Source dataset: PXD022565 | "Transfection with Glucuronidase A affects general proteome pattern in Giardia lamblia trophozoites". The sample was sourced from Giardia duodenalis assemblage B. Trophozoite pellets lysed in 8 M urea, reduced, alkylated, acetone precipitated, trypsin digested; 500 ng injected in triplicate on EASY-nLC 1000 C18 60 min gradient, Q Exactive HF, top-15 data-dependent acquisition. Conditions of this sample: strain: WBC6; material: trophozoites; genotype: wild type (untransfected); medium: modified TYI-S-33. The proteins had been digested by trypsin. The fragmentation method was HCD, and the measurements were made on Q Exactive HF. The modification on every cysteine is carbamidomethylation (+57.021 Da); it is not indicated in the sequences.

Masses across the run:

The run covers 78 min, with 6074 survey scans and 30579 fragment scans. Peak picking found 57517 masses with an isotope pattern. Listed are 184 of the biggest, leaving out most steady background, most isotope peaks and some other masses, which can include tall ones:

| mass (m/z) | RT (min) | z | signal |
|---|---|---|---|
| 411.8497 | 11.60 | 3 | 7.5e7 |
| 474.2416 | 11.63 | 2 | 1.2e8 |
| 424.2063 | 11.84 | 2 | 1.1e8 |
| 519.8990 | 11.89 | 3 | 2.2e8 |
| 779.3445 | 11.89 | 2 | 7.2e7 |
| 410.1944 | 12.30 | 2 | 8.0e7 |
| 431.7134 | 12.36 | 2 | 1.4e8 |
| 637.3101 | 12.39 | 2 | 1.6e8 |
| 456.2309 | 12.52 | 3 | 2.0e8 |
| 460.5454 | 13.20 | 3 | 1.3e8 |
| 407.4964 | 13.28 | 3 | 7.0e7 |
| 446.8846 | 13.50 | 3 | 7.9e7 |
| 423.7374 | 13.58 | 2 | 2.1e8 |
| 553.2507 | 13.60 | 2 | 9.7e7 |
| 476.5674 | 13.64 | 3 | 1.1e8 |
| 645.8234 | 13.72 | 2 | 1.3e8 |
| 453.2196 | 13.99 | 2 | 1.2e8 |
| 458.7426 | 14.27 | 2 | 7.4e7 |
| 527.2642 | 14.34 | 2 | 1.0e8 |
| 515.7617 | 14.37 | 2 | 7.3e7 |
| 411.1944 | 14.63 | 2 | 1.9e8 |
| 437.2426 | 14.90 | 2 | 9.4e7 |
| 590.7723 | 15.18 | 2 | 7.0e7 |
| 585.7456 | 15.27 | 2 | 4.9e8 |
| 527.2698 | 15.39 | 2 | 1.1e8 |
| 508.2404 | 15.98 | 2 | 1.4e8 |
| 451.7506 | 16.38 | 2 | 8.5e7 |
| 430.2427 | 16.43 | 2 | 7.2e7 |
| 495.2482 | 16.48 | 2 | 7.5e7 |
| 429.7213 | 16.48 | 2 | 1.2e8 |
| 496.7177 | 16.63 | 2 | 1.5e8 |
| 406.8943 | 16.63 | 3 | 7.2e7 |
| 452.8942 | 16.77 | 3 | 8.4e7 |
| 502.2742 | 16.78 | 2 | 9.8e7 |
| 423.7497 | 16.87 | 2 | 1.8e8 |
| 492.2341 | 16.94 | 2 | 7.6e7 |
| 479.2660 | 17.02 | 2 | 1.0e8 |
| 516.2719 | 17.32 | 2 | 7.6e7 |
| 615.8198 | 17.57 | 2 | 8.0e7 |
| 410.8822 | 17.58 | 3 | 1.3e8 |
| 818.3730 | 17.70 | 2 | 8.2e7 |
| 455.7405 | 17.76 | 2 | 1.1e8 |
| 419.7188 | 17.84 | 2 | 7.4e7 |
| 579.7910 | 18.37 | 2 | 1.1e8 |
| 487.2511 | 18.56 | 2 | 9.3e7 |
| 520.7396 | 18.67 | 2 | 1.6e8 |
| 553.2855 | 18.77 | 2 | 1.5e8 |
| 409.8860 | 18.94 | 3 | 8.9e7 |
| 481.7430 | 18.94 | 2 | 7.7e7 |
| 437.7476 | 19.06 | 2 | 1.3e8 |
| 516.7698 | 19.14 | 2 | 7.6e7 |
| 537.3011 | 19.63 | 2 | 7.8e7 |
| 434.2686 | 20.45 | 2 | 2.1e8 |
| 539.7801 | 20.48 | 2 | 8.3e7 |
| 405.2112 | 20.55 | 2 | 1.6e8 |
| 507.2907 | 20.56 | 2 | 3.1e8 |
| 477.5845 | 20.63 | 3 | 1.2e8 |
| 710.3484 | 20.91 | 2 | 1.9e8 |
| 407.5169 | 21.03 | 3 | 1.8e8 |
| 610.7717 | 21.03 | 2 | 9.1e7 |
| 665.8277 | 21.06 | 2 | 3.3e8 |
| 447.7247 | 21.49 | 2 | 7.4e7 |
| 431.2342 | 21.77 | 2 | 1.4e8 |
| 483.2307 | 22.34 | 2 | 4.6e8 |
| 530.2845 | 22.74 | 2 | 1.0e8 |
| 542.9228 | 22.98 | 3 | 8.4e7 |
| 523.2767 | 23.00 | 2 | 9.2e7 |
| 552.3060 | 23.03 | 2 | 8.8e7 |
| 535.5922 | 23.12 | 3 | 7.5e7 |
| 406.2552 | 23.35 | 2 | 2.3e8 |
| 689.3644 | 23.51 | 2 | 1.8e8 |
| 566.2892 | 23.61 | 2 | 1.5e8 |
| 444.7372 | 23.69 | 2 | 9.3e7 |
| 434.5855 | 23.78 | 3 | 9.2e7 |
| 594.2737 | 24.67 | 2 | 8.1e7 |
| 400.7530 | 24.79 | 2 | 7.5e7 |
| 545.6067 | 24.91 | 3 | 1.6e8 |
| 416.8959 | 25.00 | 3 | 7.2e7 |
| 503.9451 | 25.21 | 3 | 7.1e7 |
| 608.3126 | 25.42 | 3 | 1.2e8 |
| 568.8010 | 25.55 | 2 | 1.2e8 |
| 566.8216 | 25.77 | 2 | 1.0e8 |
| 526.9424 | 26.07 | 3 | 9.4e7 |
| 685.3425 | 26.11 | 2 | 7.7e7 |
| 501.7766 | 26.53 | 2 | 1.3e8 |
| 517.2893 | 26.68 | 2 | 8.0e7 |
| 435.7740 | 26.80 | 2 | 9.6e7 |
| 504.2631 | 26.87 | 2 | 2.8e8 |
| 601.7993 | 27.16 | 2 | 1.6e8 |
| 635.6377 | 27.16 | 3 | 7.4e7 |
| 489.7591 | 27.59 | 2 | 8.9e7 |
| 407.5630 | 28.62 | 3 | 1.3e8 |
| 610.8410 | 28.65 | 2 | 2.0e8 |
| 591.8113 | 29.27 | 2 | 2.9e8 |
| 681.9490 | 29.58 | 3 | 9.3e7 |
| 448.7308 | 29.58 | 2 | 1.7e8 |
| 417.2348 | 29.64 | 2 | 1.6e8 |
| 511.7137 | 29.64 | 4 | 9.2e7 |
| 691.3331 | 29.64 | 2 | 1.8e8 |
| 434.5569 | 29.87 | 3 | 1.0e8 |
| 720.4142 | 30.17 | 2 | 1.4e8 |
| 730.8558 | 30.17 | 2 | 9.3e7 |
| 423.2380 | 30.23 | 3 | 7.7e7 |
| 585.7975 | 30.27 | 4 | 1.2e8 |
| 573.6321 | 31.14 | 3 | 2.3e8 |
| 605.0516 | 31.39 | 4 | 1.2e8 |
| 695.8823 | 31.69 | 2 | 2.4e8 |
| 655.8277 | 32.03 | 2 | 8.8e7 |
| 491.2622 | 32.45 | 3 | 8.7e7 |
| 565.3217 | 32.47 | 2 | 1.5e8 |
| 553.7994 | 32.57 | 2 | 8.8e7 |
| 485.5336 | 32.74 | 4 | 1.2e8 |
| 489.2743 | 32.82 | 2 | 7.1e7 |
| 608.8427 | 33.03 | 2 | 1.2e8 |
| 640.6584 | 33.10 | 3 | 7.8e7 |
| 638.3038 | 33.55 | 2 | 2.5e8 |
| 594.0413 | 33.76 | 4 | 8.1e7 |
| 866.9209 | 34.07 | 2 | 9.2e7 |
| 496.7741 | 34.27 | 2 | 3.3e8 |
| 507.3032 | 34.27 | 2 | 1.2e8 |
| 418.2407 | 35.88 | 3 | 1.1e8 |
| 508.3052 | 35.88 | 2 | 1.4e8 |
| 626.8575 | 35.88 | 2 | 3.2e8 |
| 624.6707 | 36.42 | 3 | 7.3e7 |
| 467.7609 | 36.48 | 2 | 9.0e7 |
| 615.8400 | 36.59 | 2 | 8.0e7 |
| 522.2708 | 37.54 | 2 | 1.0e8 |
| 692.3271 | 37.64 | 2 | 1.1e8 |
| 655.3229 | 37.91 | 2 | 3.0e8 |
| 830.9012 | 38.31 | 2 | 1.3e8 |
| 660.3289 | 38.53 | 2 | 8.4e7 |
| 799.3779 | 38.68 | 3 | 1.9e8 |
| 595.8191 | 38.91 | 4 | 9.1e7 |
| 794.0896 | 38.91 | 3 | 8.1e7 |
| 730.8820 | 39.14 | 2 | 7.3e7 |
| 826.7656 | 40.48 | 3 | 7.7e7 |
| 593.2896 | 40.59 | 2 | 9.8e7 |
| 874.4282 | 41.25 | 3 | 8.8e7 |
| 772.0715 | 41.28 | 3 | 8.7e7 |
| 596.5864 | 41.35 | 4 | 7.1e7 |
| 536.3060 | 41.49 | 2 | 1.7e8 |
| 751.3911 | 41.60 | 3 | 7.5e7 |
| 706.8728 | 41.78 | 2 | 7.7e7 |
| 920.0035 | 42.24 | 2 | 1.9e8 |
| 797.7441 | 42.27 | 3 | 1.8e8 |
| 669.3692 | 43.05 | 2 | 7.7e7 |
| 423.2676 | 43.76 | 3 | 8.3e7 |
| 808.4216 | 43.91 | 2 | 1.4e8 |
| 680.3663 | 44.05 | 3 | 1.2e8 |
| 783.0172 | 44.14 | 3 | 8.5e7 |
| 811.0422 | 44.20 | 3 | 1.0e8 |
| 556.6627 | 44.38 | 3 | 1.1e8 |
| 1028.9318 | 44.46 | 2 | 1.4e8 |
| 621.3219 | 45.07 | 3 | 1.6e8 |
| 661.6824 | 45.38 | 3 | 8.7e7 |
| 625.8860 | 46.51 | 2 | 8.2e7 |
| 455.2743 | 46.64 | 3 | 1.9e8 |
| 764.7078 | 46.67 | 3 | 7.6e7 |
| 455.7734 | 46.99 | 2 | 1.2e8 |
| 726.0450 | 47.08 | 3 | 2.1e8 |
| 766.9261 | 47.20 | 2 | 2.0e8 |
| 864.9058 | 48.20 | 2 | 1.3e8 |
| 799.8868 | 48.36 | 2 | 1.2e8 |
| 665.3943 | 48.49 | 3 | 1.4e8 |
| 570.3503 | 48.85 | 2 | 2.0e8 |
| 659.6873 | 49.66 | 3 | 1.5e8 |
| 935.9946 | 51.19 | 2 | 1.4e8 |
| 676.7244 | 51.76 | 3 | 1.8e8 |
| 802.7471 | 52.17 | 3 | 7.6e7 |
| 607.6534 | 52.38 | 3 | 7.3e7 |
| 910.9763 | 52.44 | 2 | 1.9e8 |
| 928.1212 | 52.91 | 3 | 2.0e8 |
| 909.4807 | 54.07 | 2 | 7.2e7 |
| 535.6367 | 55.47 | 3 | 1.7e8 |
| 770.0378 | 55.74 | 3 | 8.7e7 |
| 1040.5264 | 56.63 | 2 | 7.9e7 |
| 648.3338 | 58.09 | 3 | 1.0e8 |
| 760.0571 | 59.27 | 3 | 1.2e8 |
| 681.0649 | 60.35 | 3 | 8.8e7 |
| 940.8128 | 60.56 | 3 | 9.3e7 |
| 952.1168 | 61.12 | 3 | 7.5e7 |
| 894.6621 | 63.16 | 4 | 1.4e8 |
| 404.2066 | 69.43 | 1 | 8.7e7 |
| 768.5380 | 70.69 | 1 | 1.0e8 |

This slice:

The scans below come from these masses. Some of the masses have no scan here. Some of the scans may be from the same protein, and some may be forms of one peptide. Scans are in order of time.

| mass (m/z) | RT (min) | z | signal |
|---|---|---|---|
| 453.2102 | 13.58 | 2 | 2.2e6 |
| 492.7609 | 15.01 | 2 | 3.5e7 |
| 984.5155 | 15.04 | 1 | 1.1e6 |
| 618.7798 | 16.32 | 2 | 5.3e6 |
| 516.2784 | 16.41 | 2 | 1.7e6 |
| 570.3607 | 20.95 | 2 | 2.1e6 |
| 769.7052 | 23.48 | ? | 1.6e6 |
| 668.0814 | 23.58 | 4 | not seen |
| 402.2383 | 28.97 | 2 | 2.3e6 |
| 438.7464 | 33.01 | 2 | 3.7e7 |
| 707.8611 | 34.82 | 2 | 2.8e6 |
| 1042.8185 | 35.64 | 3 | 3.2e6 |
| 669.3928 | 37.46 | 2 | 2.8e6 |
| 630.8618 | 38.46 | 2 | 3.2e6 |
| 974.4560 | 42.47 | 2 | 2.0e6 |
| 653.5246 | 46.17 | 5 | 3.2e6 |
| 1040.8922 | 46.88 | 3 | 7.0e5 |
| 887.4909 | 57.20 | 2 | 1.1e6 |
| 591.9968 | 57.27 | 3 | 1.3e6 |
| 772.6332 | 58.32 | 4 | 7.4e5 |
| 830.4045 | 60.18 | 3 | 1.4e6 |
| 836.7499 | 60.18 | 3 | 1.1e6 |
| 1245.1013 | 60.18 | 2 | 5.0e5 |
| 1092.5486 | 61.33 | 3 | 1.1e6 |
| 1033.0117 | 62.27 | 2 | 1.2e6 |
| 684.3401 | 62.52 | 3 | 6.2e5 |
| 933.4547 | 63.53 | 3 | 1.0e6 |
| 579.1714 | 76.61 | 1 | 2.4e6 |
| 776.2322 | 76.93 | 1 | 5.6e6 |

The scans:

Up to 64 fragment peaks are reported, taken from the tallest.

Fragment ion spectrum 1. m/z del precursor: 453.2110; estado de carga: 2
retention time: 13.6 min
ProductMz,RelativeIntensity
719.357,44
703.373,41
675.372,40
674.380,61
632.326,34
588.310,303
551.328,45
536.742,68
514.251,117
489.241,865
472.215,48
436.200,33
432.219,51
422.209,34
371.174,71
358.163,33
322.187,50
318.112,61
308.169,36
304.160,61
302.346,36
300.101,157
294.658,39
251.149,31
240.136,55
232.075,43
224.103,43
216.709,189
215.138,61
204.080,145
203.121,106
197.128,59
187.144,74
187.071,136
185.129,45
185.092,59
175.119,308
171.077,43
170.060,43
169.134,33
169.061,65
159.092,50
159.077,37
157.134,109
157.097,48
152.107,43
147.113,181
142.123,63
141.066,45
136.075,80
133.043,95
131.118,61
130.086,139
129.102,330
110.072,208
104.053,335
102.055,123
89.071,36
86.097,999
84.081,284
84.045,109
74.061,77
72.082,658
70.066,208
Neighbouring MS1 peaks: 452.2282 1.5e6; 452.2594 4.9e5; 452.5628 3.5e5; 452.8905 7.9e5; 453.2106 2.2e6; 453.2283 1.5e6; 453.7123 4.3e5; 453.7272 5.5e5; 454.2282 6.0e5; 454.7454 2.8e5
First choice: EGMVGQER
ID confidence: 0.99
Lower-ranked matches: none in contention
What each peak is:
m/z 489.241: y4
m/z 72.082: Imm-V
m/z 104.053: Imm-M
m/z 129.102: int VG-CO
m/z 175.119: y1
m/z 588.310: y5
m/z 300.101: b3-H2O
m/z 187.071: b2
m/z 102.055: a1
m/z 84.045: Imm-E-H2O
m/z 169.061: b2-H2O
m/z 318.112: b3
m/z 304.160: y2
m/z 432.219: y3
m/z 157.097: int VG
m/z 472.215: y4-NH3
m/z 719.357: y6
m/z 294.658: y5++
m/z 159.077: a2

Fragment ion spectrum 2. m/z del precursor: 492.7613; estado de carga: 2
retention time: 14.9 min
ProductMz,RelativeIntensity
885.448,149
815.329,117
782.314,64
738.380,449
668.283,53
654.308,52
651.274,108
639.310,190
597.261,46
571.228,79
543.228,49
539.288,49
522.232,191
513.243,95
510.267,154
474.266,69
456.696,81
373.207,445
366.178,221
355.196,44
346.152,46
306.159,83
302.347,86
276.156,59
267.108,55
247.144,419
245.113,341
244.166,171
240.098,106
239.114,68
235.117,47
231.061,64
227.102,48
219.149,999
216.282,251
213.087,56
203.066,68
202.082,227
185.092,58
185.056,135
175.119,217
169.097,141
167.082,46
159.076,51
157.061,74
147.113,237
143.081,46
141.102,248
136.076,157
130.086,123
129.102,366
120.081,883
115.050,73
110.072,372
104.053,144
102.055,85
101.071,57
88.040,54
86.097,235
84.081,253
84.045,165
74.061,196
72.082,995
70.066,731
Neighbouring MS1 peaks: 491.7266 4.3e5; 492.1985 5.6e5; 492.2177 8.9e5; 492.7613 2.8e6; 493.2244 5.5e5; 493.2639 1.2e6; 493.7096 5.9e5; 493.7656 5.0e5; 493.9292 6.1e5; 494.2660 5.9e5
First choice: VFVEHPEK
ID confidence: 0.99
Lower-ranked matches: none in contention
What each peak is:
m/z 219.149: a2
m/z 72.082: Imm-V
m/z 120.081: Imm-F
m/z 70.066: Imm-P
m/z 738.380: y6
m/z 373.207: y3
m/z 247.144: b2
m/z 110.072: Imm-H
m/z 129.102: y1-H2O
m/z 84.081: Imm-K-NH3
m/z 147.113: y1
m/z 366.178: int VEH
m/z 639.310: y5
m/z 84.045: Imm-E-H2O
m/z 510.267: y4
m/z 885.448: y7
m/z 130.086: y1-NH3
m/z 513.243: int FVEH
m/z 102.055: Imm-E
m/z 239.114: int EH-CO
m/z 276.156: y2
m/z 267.108: int EH
m/z 227.102: int PE
m/z 235.117: int HP
m/z 355.196: y3-H2O

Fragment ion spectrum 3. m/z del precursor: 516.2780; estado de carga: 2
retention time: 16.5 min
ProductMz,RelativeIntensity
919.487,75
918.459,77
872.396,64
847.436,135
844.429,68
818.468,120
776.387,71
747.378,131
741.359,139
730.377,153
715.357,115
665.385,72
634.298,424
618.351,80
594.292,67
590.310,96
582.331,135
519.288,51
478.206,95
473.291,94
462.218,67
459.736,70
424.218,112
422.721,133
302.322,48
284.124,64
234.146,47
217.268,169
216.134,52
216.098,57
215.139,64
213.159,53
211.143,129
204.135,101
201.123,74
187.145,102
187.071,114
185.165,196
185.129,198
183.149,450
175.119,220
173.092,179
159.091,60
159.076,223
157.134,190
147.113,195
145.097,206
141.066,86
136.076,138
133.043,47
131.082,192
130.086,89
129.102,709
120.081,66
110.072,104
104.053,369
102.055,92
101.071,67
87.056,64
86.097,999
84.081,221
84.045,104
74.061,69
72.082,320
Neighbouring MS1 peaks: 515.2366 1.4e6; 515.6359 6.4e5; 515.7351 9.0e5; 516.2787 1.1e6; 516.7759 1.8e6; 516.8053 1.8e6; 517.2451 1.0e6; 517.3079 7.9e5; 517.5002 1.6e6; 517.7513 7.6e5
First choice: IAAWKEEGK
ID confidence: 0.99
Lower-ranked matches: none in contention
What each peak is:
m/z 86.097: Imm-L/I
m/z 129.102: y1-H2O
m/z 84.081: Imm-K-NH3
m/z 185.129: b2
m/z 147.113: y1
m/z 157.134: a2
m/z 847.436: y7
m/z 424.218: y7++
m/z 84.045: Imm-E-H2O
m/z 204.135: y2
m/z 590.310: y5
m/z 102.055: Imm-E
m/z 130.086: y1-NH3
m/z 918.459: y8
m/z 776.387: y6
m/z 459.736: y8++
m/z 462.218: y4
m/z 159.091: Imm-W
Probably mixed in: GEPIGVCNGK/2 at m/z 515.76, with b2 187.071, b3 284.124, y4 478.206, y6 634.298, y7 747.378, y8 844.429

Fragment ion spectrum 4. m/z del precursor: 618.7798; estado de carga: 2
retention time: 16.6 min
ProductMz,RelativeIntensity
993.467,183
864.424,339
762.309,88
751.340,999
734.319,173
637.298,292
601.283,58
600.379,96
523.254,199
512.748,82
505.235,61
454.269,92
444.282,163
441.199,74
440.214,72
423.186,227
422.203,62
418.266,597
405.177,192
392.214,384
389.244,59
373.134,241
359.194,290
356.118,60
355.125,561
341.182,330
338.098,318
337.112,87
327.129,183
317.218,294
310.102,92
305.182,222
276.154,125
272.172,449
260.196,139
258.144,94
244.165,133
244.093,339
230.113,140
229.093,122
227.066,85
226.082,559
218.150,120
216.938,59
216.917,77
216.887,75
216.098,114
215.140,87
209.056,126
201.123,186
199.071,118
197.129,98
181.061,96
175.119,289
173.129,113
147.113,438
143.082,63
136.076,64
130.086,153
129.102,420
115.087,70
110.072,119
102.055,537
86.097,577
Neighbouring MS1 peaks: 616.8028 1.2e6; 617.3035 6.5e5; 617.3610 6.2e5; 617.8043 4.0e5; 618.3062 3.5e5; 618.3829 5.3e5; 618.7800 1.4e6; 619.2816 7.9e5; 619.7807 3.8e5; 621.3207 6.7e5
First choice: ENEINNMSSAK
ID confidence: 0.99
Lower-ranked matches: none in contention
What each peak is:
m/z 751.340: y7
m/z 86.097: Imm-L/I
m/z 355.125: b3-H2O
m/z 226.082: b2-H2O
m/z 102.055: a1
m/z 147.113: y1
m/z 129.102: y1-H2O
m/z 392.214: y4
m/z 864.424: y8
m/z 244.093: b2
m/z 637.298: y6
m/z 373.134: b3
m/z 305.182: y3
m/z 523.254: y5
m/z 201.123: y2-NH3
m/z 993.467: y9
m/z 734.319: y7-NH3
m/z 130.086: y1-NH3
m/z 229.093: int NN
m/z 218.150: y2
m/z 216.098: a2
m/z 227.066: b2-NH3

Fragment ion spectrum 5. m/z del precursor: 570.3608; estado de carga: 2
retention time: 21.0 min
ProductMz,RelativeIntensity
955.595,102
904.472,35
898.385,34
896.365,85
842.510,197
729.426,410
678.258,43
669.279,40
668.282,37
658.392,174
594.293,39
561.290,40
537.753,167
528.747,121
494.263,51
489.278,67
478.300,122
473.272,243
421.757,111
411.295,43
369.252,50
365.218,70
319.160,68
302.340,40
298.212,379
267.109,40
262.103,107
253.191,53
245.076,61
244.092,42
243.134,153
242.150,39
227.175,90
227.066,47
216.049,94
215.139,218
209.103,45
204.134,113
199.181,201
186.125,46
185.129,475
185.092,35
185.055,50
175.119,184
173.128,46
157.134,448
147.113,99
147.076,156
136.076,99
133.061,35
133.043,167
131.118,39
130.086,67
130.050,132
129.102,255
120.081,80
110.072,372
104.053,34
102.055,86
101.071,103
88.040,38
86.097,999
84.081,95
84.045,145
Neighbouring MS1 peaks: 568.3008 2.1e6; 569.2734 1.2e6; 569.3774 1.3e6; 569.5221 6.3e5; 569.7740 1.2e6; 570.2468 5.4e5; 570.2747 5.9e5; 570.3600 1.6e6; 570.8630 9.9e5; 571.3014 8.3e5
First choice: AILIAGKPATGK
ID confidence: 0.99
Lower-ranked matches: none in contention
What each peak is:
m/z 86.097: Imm-L/I
m/z 185.129: b2
m/z 157.134: a2
m/z 729.426: y8
m/z 298.212: b3
m/z 129.102: y1-H2O
m/z 473.272: y5
m/z 199.181: int IL-CO
m/z 842.510: y9
m/z 658.392: y7
m/z 478.300: y10++
m/z 204.134: y2
m/z 421.757: y9++
m/z 955.595: y10
m/z 147.113: y1
m/z 84.081: Imm-K-NH3
m/z 227.175: int IL
m/z 365.218: y8++
m/z 130.086: y1-NH3
m/z 186.125: y2-H2O
m/z 411.295: b4
m/z 242.150: int IAG

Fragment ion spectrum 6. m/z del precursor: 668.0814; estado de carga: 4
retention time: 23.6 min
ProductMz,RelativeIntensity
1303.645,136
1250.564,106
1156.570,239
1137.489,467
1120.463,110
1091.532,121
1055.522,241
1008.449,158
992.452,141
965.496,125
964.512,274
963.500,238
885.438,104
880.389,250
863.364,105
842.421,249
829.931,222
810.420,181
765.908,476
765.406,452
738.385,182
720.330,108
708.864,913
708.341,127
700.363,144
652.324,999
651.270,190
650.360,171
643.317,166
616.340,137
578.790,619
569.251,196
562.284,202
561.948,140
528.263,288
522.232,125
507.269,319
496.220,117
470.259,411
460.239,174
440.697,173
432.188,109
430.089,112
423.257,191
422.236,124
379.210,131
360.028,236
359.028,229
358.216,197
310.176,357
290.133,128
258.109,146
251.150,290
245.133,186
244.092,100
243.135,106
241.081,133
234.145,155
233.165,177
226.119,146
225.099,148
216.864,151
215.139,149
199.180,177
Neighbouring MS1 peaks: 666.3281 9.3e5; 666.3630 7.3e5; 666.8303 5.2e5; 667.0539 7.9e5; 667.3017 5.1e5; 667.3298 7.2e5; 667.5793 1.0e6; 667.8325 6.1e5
First choice: IHGAQSNGDQEIIFTGSTGHRPESK as its M+3 isotope
ID confidence: 0.99
Lower-ranked matches: none in contention
What each peak is:
m/z 652.324: y12++
m/z 708.864: y13++
m/z 578.790: y11++
m/z 765.908: y14++ 13C
m/z 1137.489: b11
m/z 765.406: y14++
m/z 507.269: b5
m/z 251.150: b2
m/z 528.263: y10++
m/z 880.389: b9
m/z 1055.522: y10
m/z 1156.570: y11
m/z 829.931: y15++
m/z 569.251: b11++
m/z 245.133: b5-H2O++
m/z 810.420: y7
m/z 460.239: y4
m/z 440.697: b9++
m/z 643.317: y12-H2O++
m/z 1008.449: b10
m/z 234.145: y2
m/z 215.139: int EI-CO
m/z 258.109: int QE
m/z 616.340: y5
m/z 1303.645: y12
m/z 379.210: b4
m/z 708.341: b7
m/z 496.220: b10-NH3++
m/z 1120.463: b11-NH3
m/z 432.188: b9-NH3++
m/z 243.135: int EI
m/z 1250.564: b12
m/z 863.364: b9-NH3
m/z 885.438: y16-NH3++
m/z 244.092: int DQ

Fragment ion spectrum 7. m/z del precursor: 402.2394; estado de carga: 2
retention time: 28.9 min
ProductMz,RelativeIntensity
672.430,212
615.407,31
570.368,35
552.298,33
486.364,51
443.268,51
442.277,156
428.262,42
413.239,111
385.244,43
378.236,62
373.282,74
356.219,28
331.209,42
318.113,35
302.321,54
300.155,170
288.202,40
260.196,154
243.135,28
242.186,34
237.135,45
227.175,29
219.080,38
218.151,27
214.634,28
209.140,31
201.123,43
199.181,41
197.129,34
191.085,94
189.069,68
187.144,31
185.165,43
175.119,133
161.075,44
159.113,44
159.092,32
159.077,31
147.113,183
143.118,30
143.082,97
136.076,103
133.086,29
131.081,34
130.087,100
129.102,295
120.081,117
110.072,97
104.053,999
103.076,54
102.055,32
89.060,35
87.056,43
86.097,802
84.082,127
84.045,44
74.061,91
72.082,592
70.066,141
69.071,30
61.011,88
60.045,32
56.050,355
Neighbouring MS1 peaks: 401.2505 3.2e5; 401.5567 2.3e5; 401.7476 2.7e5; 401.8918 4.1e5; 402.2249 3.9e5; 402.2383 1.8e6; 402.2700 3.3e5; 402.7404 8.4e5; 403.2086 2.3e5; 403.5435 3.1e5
First choice: MGEIILK
ID confidence: 0.99
Lower-ranked matches: none in contention
What each peak is:
m/z 104.053: Imm-M
m/z 86.097: Imm-L/I
m/z 129.102: y1-H2O
m/z 672.430: y6
m/z 147.113: y1
m/z 300.155: int GEI
m/z 260.196: y2
m/z 84.082: Imm-K-NH3
m/z 413.239: int GEII
m/z 130.087: y1-NH3
m/z 373.282: y3
m/z 189.069: b2
m/z 486.364: y4
m/z 84.045: Imm-E-H2O
m/z 161.075: a2
m/z 199.181: int II-CO
m/z 318.113: b3
m/z 242.186: y2-H2O
m/z 102.055: Imm-E
m/z 615.407: y5
m/z 227.175: int II
m/z 243.135: int EI
m/z 356.219: int EII

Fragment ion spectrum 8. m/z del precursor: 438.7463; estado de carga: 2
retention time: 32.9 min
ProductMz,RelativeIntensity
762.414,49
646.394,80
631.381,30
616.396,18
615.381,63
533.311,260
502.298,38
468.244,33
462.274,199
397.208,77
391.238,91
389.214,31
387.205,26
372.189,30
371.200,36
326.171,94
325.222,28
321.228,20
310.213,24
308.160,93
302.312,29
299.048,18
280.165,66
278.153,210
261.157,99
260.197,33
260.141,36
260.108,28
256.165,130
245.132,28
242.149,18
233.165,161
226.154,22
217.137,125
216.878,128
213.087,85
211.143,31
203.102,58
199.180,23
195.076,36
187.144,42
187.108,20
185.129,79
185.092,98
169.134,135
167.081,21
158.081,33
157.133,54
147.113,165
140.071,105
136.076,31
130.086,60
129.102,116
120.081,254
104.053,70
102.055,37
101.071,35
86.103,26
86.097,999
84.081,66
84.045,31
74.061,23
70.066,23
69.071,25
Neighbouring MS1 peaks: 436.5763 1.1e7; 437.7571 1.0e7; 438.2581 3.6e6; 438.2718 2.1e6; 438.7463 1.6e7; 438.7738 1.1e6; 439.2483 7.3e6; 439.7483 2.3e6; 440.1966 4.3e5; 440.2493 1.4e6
First choice: ETLAALMK
ID confidence: 0.99
Lower-ranked matches: none in contention
What each peak is:
m/z 86.097: Imm-L/I
m/z 533.311: y5
m/z 278.153: y2
m/z 462.274: y4
m/z 147.113: y1
m/z 256.165: int LAA
m/z 217.137: int LM-CO
m/z 129.102: y1-H2O
m/z 326.171: b3-H2O
m/z 391.238: y3
m/z 213.087: b2-H2O
m/z 646.394: y6
m/z 185.129: int LA
m/z 397.208: b4-H2O
m/z 104.053: Imm-M
m/z 84.081: Imm-K-NH3
m/z 130.086: y1-NH3
m/z 203.102: a2
m/z 157.133: int LA-CO
m/z 102.055: a1
m/z 260.141: y2-H2O
m/z 468.244: b5-H2O
m/z 84.045: Imm-E-H2O
m/z 245.132: int LM
m/z 387.205: int AALM
m/z 74.061: Imm-T

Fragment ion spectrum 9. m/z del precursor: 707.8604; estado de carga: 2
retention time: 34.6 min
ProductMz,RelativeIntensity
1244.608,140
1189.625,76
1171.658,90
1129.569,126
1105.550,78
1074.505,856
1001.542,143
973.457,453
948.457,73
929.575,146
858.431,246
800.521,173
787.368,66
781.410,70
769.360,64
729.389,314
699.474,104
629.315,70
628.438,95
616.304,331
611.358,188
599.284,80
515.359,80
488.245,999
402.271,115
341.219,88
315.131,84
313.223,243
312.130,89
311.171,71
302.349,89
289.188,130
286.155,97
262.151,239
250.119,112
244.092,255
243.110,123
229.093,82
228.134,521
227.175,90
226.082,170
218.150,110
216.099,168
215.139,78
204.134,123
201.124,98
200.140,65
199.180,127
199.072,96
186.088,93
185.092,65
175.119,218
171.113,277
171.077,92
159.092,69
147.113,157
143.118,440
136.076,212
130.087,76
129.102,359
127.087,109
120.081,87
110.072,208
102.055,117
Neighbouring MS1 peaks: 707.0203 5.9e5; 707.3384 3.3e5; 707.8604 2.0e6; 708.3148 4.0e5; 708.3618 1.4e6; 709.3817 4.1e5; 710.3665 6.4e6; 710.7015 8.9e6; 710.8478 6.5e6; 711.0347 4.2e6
First choice: GLGLTDELQPESR
ID confidence: 0.99
Lower-ranked matches: none in contention
What each peak is:
m/z 488.245: y4
m/z 1074.505: y9
m/z 228.134: b3
m/z 973.457: y8
m/z 143.118: a2
m/z 616.304: y5
m/z 729.389: y6
m/z 171.113: b2
m/z 858.431: y7
m/z 313.223: a4
m/z 262.151: y2
m/z 175.119: y1
m/z 1244.608: y11
m/z 102.055: Imm-E
m/z 341.219: b4
m/z 599.284: y5-NH3
m/z 215.139: int LT
m/z 781.410: b8-H2O
m/z 200.140: a3
Probably mixed in: NENQETALILAAK/2 at m/z 707.88, with y1 147.113, y2 218.150, b2 244.092, y3 289.188, y4 402.271, y6 628.438, y7 699.474, y8 800.521

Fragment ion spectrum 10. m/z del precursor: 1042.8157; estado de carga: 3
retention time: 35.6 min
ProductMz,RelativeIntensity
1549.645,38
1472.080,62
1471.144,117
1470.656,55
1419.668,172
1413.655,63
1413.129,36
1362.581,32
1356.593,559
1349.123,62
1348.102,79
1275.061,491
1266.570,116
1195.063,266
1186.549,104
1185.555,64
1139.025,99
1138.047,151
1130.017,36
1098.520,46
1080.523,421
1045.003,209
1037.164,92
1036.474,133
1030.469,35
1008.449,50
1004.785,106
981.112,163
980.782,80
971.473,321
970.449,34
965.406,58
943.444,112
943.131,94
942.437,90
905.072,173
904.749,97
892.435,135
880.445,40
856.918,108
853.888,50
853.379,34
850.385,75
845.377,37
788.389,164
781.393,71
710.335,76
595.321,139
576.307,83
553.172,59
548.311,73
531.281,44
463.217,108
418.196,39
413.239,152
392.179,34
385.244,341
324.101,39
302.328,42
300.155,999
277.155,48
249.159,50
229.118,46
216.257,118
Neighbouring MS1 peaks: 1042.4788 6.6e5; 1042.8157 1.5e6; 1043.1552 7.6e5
First choice: unknown
Part of the spectrum fits: LADIYCNDAFGTAHRPHSSMVGEGYSIR/3 at m/z 1042.15, with b3 300.155, b4 413.239, b5 576.307, y5 595.321, b8 965.406, y10 1098.520, y11 1185.555, y13 1419.668

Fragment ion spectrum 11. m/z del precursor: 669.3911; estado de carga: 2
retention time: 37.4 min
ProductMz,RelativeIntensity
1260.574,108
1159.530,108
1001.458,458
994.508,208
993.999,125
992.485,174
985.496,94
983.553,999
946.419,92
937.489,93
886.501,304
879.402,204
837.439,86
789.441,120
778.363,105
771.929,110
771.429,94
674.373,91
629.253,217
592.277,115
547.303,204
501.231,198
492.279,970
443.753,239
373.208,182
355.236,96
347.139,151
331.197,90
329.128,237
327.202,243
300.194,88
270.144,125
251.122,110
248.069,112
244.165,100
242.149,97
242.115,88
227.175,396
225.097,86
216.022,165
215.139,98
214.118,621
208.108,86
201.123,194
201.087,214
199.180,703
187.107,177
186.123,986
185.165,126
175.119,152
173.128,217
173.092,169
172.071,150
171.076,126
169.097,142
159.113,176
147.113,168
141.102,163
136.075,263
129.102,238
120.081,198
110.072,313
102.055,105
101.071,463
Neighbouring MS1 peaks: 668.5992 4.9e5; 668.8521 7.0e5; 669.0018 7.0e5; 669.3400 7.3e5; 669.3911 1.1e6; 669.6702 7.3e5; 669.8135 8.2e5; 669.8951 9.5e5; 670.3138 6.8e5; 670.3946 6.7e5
First choice: LLQPPTGELITR
ID confidence: 0.90
Lower-ranked matches: none in contention
What each peak is:
m/z 983.553: y9
m/z 492.279: y9++
m/z 199.180: a2
m/z 101.071: Imm-Q
m/z 227.175: b2
m/z 886.501: y8
m/z 443.753: y8++
m/z 547.303: y10-H2O++
m/z 175.119: y1
m/z 789.441: y7
m/z 102.055: Imm-E
m/z 355.236: b3
m/z 771.429: y7-H2O

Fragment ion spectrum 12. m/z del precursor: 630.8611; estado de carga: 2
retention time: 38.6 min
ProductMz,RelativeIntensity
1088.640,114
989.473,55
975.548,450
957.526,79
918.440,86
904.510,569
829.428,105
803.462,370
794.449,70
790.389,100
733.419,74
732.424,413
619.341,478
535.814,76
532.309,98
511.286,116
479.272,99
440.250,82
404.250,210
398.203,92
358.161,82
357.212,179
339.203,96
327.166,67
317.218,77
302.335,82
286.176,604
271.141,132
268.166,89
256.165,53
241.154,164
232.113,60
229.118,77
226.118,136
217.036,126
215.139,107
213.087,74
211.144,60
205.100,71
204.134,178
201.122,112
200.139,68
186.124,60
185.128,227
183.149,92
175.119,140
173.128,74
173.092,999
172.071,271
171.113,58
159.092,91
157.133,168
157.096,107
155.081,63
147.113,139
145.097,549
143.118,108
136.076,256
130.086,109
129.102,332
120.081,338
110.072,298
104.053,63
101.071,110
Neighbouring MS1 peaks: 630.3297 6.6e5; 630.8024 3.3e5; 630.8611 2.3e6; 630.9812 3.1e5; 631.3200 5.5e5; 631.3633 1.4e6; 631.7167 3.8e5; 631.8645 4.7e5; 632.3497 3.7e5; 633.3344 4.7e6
First choice: TALATAISQSLGK
ID confidence: 0.99
Lower-ranked matches: none in contention
What each peak is:
m/z 173.092: b2
m/z 286.176: b3
m/z 904.510: y9
m/z 145.097: a2
m/z 619.341: y6
m/z 975.548: y10
m/z 732.424: y7
m/z 803.462: y8
m/z 129.102: y1-H2O
m/z 185.128: int AL
m/z 404.250: y4
m/z 357.212: b4
m/z 204.134: y2
m/z 157.133: int AL-CO
m/z 147.113: y1
m/z 511.286: b6-H2O
m/z 1088.640: y11
m/z 201.122: int IS
m/z 101.071: Imm-Q
m/z 130.086: y1-NH3
m/z 143.118: int LG-CO
m/z 479.272: y10-H2O++
m/z 532.309: y5
m/z 339.203: b4-H2O
m/z 268.166: b3-H2O
m/z 440.250: b5-H2O
m/z 317.218: y3
m/z 535.814: y11-H2O++
m/z 173.128: int IS-CO
m/z 155.081: b2-H2O
m/z 186.124: y2-H2O
m/z 171.113: int LG
m/z 256.165: int ALA

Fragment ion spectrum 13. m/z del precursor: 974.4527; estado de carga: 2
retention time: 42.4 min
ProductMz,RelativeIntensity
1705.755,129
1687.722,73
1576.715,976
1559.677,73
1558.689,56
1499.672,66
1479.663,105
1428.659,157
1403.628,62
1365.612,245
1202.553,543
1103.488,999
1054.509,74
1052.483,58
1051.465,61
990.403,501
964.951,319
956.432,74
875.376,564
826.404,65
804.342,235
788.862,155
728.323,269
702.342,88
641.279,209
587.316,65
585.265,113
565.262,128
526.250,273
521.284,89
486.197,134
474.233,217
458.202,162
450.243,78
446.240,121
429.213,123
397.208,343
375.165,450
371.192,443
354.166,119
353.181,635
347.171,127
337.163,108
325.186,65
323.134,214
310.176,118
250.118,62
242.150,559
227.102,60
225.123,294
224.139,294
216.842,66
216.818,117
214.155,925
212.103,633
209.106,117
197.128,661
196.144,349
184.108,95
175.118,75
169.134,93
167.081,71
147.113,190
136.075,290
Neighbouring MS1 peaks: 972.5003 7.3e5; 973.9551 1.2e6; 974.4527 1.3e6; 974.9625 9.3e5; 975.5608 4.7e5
First choice: QIEPNYVLDAYDESYK as its M+1 isotope
ID confidence: 0.99
Lower-ranked matches: none in contention
What each peak is:
m/z 1103.488: y9
m/z 1576.715: y13
m/z 214.155: a2
m/z 353.181: b3-H2O
m/z 212.103: int PN
m/z 875.376: y7
m/z 242.150: b2
m/z 1202.553: y10
m/z 990.403: y8
m/z 375.165: int PNY
m/z 371.192: b3
m/z 397.208: y3
m/z 964.951: precursor-H2O++
m/z 224.139: b2-H2O
m/z 225.123: b2-NH3
m/z 136.075: Imm-Y
m/z 526.250: y4
m/z 728.323: b6-NH3
m/z 1365.612: y11
m/z 804.342: y6
m/z 474.233: int PNYV
m/z 641.279: y5
m/z 147.113: y1
m/z 788.862: y13++
m/z 1705.755: y14
m/z 565.262: b5-NH3
m/z 354.166: b3-NH3
m/z 310.176: y2
m/z 1479.663: y12
m/z 184.108: int PN-CO
m/z 702.342: int PNYVLD
m/z 1054.509: b9-H2O
m/z 1559.677: y13-NH3
m/z 587.316: int PNYVL
m/z 826.404: b7-H2O
m/z 227.102: int EP

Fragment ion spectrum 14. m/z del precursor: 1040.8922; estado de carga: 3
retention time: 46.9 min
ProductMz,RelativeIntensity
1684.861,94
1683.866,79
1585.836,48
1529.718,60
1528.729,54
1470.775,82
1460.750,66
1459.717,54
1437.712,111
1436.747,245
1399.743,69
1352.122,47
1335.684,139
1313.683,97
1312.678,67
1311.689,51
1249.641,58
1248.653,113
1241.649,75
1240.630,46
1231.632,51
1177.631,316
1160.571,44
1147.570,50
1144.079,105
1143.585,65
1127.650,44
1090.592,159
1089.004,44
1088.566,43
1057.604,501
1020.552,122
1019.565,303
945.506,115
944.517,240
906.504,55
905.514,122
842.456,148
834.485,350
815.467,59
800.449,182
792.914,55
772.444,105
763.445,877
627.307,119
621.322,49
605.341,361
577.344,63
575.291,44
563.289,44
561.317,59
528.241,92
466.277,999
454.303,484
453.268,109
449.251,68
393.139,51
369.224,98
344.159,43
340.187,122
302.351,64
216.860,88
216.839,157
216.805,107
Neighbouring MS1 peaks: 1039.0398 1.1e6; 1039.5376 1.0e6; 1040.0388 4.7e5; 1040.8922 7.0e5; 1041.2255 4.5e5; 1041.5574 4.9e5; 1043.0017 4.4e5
First choice: TRFTVPIELPSSAANVTSASANAAPSLPPPR as its M+1 isotope
ID confidence: 0.99
Lower-ranked matches: none in contention
What each peak is:
m/z 466.277: y4
m/z 763.445: y7
m/z 1057.604: b9
m/z 605.341: b5
m/z 834.485: y8
m/z 1177.631: y12
m/z 1019.565: y10
m/z 1436.747: y15
m/z 944.517: b8
m/z 1090.592: y11
m/z 842.456: b16++
m/z 1335.684: y14
m/z 340.187: int PIE
m/z 905.514: y9
m/z 1248.653: y13
m/z 453.268: y9++
m/z 1144.079: y24-H2O++
m/z 369.224: y3
m/z 528.241: int PSSAAN
m/z 1470.775: b14
m/z 1399.743: b13
m/z 449.251: y4-NH3
m/z 1143.585: b23++
m/z 577.344: a5
m/z 815.467: b7
m/z 1249.641: y26-NH3++
m/z 792.914: b15++
m/z 1231.632: y13-NH3
m/z 1311.689: b12-NH3
m/z 1088.566: y23++
m/z 344.159: int SAAN

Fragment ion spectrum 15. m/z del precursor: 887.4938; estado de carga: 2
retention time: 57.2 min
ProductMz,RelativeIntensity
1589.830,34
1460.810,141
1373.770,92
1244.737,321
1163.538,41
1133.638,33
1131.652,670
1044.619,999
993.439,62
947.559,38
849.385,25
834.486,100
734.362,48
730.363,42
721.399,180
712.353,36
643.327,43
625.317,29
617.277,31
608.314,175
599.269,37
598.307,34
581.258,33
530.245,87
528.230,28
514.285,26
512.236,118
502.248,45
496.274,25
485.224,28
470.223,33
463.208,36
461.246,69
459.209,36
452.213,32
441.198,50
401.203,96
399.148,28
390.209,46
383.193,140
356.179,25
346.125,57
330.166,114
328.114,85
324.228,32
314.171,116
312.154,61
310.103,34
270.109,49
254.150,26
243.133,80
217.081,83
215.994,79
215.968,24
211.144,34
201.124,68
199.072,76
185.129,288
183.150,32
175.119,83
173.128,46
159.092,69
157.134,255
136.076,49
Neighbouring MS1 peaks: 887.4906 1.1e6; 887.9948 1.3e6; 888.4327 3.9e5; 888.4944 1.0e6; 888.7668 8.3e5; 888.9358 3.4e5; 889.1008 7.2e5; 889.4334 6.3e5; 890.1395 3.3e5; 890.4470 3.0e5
First choice: ALESELSPIIIFATNR
ID confidence: 0.99
Lower-ranked matches: none in contention
What each peak is:
m/z 1044.619: y9
m/z 1131.652: y10
m/z 1244.737: y11
m/z 185.129: b2
m/z 157.134: a2
m/z 721.399: y6
m/z 608.314: y5
m/z 1460.810: y13
m/z 383.193: b4-H2O
m/z 512.236: b5-H2O
m/z 314.171: b3
m/z 330.166: int LES
m/z 834.486: y7
m/z 401.203: b4
m/z 1373.770: y12
m/z 530.245: b5
m/z 328.114: int ESE-H2O
m/z 217.081: int ES
m/z 175.119: y1
m/z 243.133: int LE
m/z 199.072: int ES-H2O
m/z 461.246: y4
m/z 312.154: int LES-H2O
m/z 346.125: int ESE
m/z 390.209: y3
m/z 502.248: a5
m/z 643.327: b6
m/z 730.363: b7
m/z 947.559: y8
m/z 459.209: int LESE
m/z 712.353: b7-H2O
m/z 211.144: int PI
m/z 183.150: int PI-CO
m/z 324.228: int PII
m/z 625.317: b6-H2O
Probably mixed in: SLLPEGTTECILWGLGSDGTIGACR/3 at m/z 888.43, with b2 201.124, y4 463.208, y7 734.362, y8 849.385, y10 993.439

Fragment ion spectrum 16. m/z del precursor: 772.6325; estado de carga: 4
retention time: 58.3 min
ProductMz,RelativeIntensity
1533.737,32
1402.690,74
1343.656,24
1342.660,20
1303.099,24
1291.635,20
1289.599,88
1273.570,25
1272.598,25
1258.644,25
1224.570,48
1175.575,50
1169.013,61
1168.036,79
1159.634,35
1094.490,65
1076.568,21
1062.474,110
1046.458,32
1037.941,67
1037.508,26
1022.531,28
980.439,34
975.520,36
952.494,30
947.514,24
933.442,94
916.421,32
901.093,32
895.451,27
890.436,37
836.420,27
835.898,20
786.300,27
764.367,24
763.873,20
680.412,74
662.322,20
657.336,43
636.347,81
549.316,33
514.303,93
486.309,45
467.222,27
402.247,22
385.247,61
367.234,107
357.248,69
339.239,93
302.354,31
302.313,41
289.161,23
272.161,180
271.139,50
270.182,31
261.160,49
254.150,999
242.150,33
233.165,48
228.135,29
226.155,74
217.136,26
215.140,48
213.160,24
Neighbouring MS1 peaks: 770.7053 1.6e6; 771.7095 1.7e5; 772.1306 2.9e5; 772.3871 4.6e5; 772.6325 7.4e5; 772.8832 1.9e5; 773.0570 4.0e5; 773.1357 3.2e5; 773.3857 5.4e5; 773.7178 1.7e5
First choice: ATVIPGVLFIDECHMLNIECHSFLNR as its M+2 isotope
ID confidence: 0.99
Lower-ranked matches: none in contention
What each peak is:
m/z 254.150: b3-H2O
m/z 272.161: b3
m/z 1062.474: y8
m/z 367.234: b4-H2O
m/z 933.442: y7
m/z 514.303: int PGVLF
m/z 1289.599: y10
m/z 636.347: y5
m/z 1168.036: y18++
m/z 1402.690: y11
m/z 357.248: a4
m/z 1037.941: y16++
m/z 1094.490: y17++
m/z 385.247: b4
m/z 1175.575: y9
m/z 261.160: int LF
m/z 233.165: int LF-CO
m/z 1224.570: y19++
m/z 980.439: y15++
m/z 549.316: y4
m/z 1533.737: y12
m/z 916.421: y7-NH3
m/z 901.093: y22+++
m/z 270.182: int GVL
m/z 228.135: int LN
m/z 467.222: y7++
m/z 1272.598: y10-NH3
m/z 213.160: int VI
m/z 289.161: y2
m/z 402.247: y3
m/z 835.898: y13++
m/z 1342.660: b23++

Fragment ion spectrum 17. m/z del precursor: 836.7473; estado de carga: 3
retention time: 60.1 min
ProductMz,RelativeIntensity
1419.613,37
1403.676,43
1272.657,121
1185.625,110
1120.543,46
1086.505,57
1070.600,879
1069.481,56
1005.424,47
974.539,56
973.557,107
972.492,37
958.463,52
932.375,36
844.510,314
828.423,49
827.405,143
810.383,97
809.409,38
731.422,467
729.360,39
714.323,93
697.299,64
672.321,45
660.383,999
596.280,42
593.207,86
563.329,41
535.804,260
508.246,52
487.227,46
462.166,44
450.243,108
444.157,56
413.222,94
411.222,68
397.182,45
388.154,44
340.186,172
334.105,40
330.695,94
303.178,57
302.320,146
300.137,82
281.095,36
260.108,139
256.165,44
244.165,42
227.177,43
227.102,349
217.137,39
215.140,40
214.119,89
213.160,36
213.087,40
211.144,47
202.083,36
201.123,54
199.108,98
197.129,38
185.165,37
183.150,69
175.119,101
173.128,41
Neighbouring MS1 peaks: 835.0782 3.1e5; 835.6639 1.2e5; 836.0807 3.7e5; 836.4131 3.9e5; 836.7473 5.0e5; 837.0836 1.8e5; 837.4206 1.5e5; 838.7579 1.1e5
First choice: VNSNPMAIMGAM[Oxidation]SDPELAPIFQR as its M+3 isotope
ID confidence: 0.90
Lower-ranked matches: none in contention
What each peak is:
m/z 660.383: y5
m/z 1070.600: y9
m/z 731.422: y6
m/z 227.102: int PE
m/z 844.510: y7
m/z 535.804: y9++
m/z 340.186: int PEL
m/z 827.405: b8
m/z 260.108: int MGA
m/z 1272.657: y11
m/z 1185.625: y10
m/z 450.243: y3
m/z 175.119: y1
m/z 199.108: int PE-CO
m/z 810.383: b8-NH3
m/z 413.222: int PMAI
m/z 330.695: y5++
m/z 714.323: b7
m/z 214.119: b2
m/z 300.137: int PMA
m/z 183.150: int PI-CO
m/z 411.222: int PELA
m/z 697.299: b7-NH3
m/z 1086.505: b11
m/z 303.178: y2
m/z 1069.481: b11-NH3
m/z 211.144: int PI
m/z 397.182: b4-H2O
m/z 563.329: y4
m/z 213.087: int DP
m/z 202.083: int NS

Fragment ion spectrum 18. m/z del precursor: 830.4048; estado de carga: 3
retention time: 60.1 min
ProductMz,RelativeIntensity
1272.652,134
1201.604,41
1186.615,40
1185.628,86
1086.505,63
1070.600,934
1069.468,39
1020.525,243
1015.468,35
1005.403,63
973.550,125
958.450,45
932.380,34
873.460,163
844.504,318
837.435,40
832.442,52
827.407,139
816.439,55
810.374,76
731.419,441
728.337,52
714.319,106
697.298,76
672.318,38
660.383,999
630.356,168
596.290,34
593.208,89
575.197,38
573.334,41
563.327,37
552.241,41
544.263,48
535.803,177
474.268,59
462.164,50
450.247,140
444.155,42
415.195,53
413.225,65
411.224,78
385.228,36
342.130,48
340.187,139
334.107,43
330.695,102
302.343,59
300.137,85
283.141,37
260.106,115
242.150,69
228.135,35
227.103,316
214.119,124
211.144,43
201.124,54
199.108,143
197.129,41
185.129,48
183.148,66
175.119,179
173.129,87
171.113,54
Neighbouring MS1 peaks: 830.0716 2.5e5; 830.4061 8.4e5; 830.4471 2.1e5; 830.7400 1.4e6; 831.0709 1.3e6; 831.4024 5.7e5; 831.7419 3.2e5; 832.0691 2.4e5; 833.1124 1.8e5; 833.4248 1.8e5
First choice: VNSNPMAIMGAMSDPELAPIFQR
ID confidence: 0.99
Lower-ranked matches: none in contention
What each peak is:
m/z 660.383: y5
m/z 1070.600: y9
m/z 731.419: y6
m/z 844.504: y7
m/z 227.103: int PE
m/z 175.119: y1
m/z 535.803: y9++
m/z 199.108: int PE-CO
m/z 450.247: y3
m/z 827.407: b8
m/z 340.187: int PEL
m/z 1272.652: y11
m/z 973.550: y8
m/z 214.119: b2
m/z 260.106: int MGA
m/z 714.319: b7
m/z 330.695: y5++
m/z 1185.628: y10
m/z 300.137: int PMA
m/z 411.224: int PELA
m/z 697.298: b7-NH3
m/z 810.374: b8-NH3
m/z 183.148: int PI-CO
m/z 413.225: int PMAI
m/z 1086.505: b11
m/z 415.195: b4
m/z 342.130: int DPE
m/z 544.263: int PMAIM
m/z 185.129: int AI
m/z 958.450: b9
m/z 211.144: int PI
m/z 334.107: int MSD
m/z 283.141: b3-H2O
m/z 563.327: y4
m/z 1015.468: b10

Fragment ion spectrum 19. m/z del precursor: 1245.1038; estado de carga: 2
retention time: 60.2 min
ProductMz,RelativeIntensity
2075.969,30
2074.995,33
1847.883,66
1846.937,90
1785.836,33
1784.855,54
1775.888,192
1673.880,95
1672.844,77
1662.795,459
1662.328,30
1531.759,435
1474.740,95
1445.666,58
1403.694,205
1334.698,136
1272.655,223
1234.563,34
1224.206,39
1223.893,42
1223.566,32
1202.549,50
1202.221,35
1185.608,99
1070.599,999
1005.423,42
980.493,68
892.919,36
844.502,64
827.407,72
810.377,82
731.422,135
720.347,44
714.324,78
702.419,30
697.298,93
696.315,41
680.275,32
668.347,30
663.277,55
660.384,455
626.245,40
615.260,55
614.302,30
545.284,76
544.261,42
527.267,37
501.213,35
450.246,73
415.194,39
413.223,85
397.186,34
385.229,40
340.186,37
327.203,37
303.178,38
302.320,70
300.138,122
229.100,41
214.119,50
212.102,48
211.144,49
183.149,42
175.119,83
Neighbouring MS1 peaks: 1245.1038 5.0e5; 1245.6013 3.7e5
The same neutral mass as scan 18, in a different charge state and at about the same time. Recurring here: scan 18's b8, y1, y3, y5, y6, y7, y9 and y11.
First choice: VNSNPMAIMGAMSDPELAPIFQR
ID confidence: 0.99
Lower-ranked matches: none in contention
What each peak is:
m/z 1070.599: y9
m/z 1662.795: y15
m/z 660.384: y5
m/z 1531.759: y14
m/z 1272.655: y11
m/z 1403.694: y12
m/z 1775.888: y16
m/z 731.422: y6
m/z 300.138: int PMA
m/z 1474.740: y13
m/z 697.298: b7-NH3
m/z 1846.937: y17
m/z 413.223: int PMAI
m/z 175.119: y1
m/z 810.377: b8-NH3
m/z 714.324: b7
m/z 450.246: y3
m/z 827.407: b8
m/z 844.502: y7
m/z 214.119: b2
m/z 211.144: int PI
m/z 212.102: int NP
m/z 544.261: int PMAIM
m/z 183.149: int PI-CO
m/z 696.315: b7-H2O
m/z 229.100: int PM
m/z 415.194: b4
m/z 303.178: y2
m/z 340.186: int PEL
m/z 397.186: b4-H2O
m/z 2074.995: y19

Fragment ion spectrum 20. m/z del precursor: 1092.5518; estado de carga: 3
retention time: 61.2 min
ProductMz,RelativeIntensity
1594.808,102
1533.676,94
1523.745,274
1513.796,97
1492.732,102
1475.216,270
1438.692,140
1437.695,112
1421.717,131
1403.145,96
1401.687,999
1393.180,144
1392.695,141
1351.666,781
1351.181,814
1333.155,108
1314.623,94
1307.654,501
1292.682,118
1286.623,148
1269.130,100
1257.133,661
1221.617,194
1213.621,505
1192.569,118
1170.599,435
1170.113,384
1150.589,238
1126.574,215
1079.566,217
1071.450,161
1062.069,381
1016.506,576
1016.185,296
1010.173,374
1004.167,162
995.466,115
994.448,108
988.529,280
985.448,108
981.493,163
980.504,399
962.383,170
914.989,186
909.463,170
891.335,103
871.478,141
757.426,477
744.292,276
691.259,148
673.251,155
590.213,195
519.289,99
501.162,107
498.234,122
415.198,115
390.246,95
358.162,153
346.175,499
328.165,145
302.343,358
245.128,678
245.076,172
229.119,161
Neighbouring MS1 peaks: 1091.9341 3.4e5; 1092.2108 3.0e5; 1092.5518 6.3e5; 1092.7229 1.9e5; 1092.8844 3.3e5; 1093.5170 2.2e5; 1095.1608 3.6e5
First choice: DIPFTSTSSSEFFSLDINQTEALTQALRR as its M+1 isotope
ID confidence: 0.99
Lower-ranked matches: none in contention
What each peak is:
m/z 1401.687: y25++
m/z 1351.181: y24++
m/z 245.128: int PF
m/z 1257.133: y22++
m/z 1213.621: y21++
m/z 1307.654: y23++
m/z 346.175: int PFT
m/z 757.426: y13++
m/z 1170.113: y20++
m/z 1062.069: y18++
m/z 988.529: y17++
m/z 1523.745: y27++
m/z 1475.216: y26++
m/z 1126.574: y19++
m/z 914.989: y16++
m/z 229.119: b2
m/z 328.165: int PFT-H2O
m/z 1393.180: y25-NH3++
m/z 871.478: y15++
m/z 1392.695: y25-H2O++
m/z 1533.676: b14

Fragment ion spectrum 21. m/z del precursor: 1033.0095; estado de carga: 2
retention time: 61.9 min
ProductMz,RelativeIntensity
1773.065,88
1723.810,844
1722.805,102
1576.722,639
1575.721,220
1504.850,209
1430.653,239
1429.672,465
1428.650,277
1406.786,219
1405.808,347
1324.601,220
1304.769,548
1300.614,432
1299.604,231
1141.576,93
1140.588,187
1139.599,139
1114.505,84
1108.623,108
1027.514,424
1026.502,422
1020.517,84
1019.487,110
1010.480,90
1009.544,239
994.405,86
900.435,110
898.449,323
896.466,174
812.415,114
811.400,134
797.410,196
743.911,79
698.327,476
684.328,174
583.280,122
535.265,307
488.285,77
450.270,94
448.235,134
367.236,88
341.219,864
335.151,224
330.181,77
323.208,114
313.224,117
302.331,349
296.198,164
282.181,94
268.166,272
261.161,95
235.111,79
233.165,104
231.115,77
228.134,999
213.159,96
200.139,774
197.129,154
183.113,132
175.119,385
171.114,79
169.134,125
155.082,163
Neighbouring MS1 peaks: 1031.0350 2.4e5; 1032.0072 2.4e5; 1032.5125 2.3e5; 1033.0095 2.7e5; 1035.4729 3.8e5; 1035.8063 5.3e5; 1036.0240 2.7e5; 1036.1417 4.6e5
First choice: NLIFFECIQSIYSICR as its M+2 isotope
ID confidence: 0.99
Lower-ranked matches: none in contention
What each peak is:
m/z 228.134: b2
m/z 341.219: b3
m/z 1723.810: y13 13C
m/z 200.139: a2
m/z 1576.722: y12 13C
m/z 698.327: y5
m/z 1300.614: y10 13C
m/z 1027.514: y8 13C
m/z 1026.502: y8
m/z 175.119: y1
m/z 898.449: y7
m/z 535.265: y4
m/z 1428.650: y11
m/z 1299.604: y10
m/z 335.151: y2
m/z 1575.721: y12
m/z 1139.599: y9
m/z 811.400: y6
m/z 448.235: y3
m/z 313.224: a3
m/z 323.208: b3-H2O
m/z 1019.487: b8-H2O
m/z 233.165: int IF-CO
m/z 1722.805: y13
m/z 261.161: int IF
m/z 488.285: b4

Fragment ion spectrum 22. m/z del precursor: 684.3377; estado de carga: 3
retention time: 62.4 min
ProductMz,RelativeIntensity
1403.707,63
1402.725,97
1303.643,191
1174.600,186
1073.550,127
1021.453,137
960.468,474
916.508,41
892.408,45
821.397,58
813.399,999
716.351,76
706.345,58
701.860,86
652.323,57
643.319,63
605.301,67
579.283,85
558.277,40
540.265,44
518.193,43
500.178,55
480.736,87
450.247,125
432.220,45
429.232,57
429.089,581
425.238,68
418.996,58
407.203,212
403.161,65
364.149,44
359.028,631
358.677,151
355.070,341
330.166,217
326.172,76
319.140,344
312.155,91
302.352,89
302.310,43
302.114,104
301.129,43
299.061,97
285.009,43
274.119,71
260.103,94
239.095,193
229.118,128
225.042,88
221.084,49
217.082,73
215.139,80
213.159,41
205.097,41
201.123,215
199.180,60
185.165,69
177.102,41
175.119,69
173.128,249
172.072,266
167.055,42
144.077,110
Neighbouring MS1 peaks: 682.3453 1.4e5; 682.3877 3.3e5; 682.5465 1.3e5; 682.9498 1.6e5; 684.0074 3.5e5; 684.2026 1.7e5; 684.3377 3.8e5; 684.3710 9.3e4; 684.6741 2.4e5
First choice: NGFTDIVETLFPHEAGFR as its M+1 isotope
ID confidence: 0.99
Lower-ranked matches: none in contention
What each peak is:
m/z 813.399: y7
m/z 960.468: y8
m/z 319.140: b3
m/z 172.072: b2
m/z 330.166: int TDI
m/z 201.123: int DI-CO
m/z 407.203: y7++
m/z 1303.643: y11
m/z 1174.600: y10
m/z 358.677: y6++
m/z 229.118: int DI
m/z 1073.550: y9
m/z 450.247: y4
m/z 144.077: a2
m/z 302.114: b3-NH3
m/z 312.155: int TDI-H2O
m/z 480.736: y8++
m/z 701.860: y12++
m/z 579.283: y5
m/z 215.139: int TL
m/z 716.351: y6
m/z 217.082: int TD
m/z 175.119: y1
m/z 185.165: int IV-CO
m/z 403.161: b4-NH3
m/z 643.319: y11-H2O++
m/z 429.232: int TDIV
m/z 652.323: y11++
m/z 364.149: int FTD
m/z 301.129: b3-H2O
m/z 518.193: b5-NH3
m/z 177.102: int GF-CO
m/z 205.097: int GF
m/z 213.159: int IV

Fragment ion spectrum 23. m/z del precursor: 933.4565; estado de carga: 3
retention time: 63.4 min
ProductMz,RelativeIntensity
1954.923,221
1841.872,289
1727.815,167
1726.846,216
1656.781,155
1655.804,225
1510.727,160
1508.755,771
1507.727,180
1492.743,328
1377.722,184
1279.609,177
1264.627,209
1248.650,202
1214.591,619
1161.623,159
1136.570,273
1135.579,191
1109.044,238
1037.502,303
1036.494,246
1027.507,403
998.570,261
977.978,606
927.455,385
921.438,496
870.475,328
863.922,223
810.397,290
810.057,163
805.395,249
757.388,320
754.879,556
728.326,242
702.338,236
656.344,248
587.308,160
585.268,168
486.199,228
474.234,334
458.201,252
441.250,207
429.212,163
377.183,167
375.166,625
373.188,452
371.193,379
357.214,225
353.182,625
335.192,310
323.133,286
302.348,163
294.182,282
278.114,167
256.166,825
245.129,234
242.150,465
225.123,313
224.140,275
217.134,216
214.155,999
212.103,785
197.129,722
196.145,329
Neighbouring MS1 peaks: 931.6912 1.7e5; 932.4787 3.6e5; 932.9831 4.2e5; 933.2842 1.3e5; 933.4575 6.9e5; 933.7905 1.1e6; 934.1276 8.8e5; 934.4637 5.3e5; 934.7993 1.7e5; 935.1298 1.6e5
First choice: QIEPNYVLDAYDESYKLTSQFFK
ID confidence: 0.99
Lower-ranked matches: none in contention
What each peak is:
m/z 214.155: a2
m/z 212.103: int PN
m/z 353.182: b3-H2O
m/z 375.166: int PNY
m/z 1214.591: y20++
m/z 977.978: y16++
m/z 921.438: y15++
m/z 242.150: b2
m/z 1027.507: y17++
m/z 927.455: precursor-H2O+++
m/z 371.193: b3
m/z 474.234: int PNYV
m/z 870.475: y7
m/z 1492.743: y12
m/z 757.388: y6
m/z 225.123: b2-NH3
m/z 1841.872: y15
m/z 294.182: y2
m/z 224.140: b2-H2O
m/z 998.570: y8
m/z 656.344: y5
m/z 728.326: b6-NH3
m/z 1109.044: y18++
m/z 1655.804: y13
m/z 863.922: y14++
m/z 1954.923: y16
m/z 1726.846: y14
m/z 441.250: y3
m/z 1248.650: y10
m/z 1377.722: y11
m/z 377.183: int NYV
m/z 278.114: int NY
m/z 1161.623: y9

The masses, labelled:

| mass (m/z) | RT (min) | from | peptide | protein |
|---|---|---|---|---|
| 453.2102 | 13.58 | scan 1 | EGMVGQER | RuvB-like helicase (A0A132NX41) |
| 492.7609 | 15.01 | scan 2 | VFVEHPEK | - |
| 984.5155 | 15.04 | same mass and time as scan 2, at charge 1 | VFVEHPEK | - |
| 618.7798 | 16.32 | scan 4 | ENEINNMSSAK | - |
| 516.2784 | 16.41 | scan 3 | IAAWKEEGK | RuvB-like helicase (A0A132NX41) |
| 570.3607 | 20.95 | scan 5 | AILIAGKPATGK | RuvB-like helicase (A0A132NX41) |
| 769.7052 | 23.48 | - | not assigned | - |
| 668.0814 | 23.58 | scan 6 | IHGAQSNGDQEIIFTGSTGHRPESK as its M+3 isotope | - |
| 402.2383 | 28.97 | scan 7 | MGEIILK | RuvB-like helicase (A0A132NX41) |
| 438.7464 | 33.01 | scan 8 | ETLAALMK | - |
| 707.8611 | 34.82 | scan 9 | GLGLTDELQPESR | RuvB-like helicase (A0A132NX41) |
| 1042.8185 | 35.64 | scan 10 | not assigned | - |
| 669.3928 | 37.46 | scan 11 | LLQPPTGELITR | RuvB-like helicase (A0A132NX41) |
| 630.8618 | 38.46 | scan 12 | TALATAISQSLGK | RuvB-like helicase (A0A132NX41) |
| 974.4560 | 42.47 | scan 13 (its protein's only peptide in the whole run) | QIEPNYVLDAYDESYK as its M+1 isotope | Uncharacterized protein (A0A132NQC0) (rests on one peptide) |
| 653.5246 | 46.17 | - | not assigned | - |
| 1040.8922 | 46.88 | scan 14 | TRFTVPIELPSSAANVTSASANAAPSLPPPR as its M+1 isotope | - |
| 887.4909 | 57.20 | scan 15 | ALESELSPIIIFATNR | RuvB-like helicase (A0A132NX41) |
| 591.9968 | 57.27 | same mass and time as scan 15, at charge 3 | ALESELSPIIIFATNR | RuvB-like helicase (A0A132NX41) |
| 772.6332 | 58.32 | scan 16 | ATVIPGVLFIDECHMLNIECHSFLNR as its M+2 isotope | RuvB-like helicase (A0A132NX41) |
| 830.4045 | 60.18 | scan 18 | VNSNPMAIMGAMSDPELAPIFQR | - |
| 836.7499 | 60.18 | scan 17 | VNSNPMAIMGAM[Oxidation]SDPELAPIFQR as its M+3 isotope | - |
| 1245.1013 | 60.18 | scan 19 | VNSNPMAIMGAMSDPELAPIFQR | - |
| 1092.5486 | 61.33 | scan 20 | DIPFTSTSSSEFFSLDINQTEALTQALRR as its M+1 isotope | RuvB-like helicase (A0A132NX41) |
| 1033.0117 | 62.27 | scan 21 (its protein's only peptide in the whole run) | NLIFFECIQSIYSICR as its M+2 isotope | Uncharacterized protein (A0A132NQC0) (rests on one peptide) |
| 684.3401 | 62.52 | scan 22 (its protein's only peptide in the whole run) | NGFTDIVETLFPHEAGFR as its M+1 isotope | Protein 21.1 (A0A132NSE7) (rests on one peptide) |
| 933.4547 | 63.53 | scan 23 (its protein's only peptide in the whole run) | QIEPNYVLDAYDESYKLTSQFFK | Uncharacterized protein (A0A132NQC0) (rests on one peptide) |
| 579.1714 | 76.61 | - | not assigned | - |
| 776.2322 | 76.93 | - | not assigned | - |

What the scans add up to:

- Scans 1, 3, 5, 7, 9, 11, 12, 15, 16 and 20: 10 peptides of RuvB-like helicase (QR46_1367, A0A132NX41). These scans cover residues 56-76, 97-150, 182-188, 248-259 and 304-354 of its 516 residues.
- Scans 13, 21 and 23: 3 peptides of Uncharacterized protein (QR46_3782, A0A132NQC0). These scans cover residues 74-112 of its 129 residues.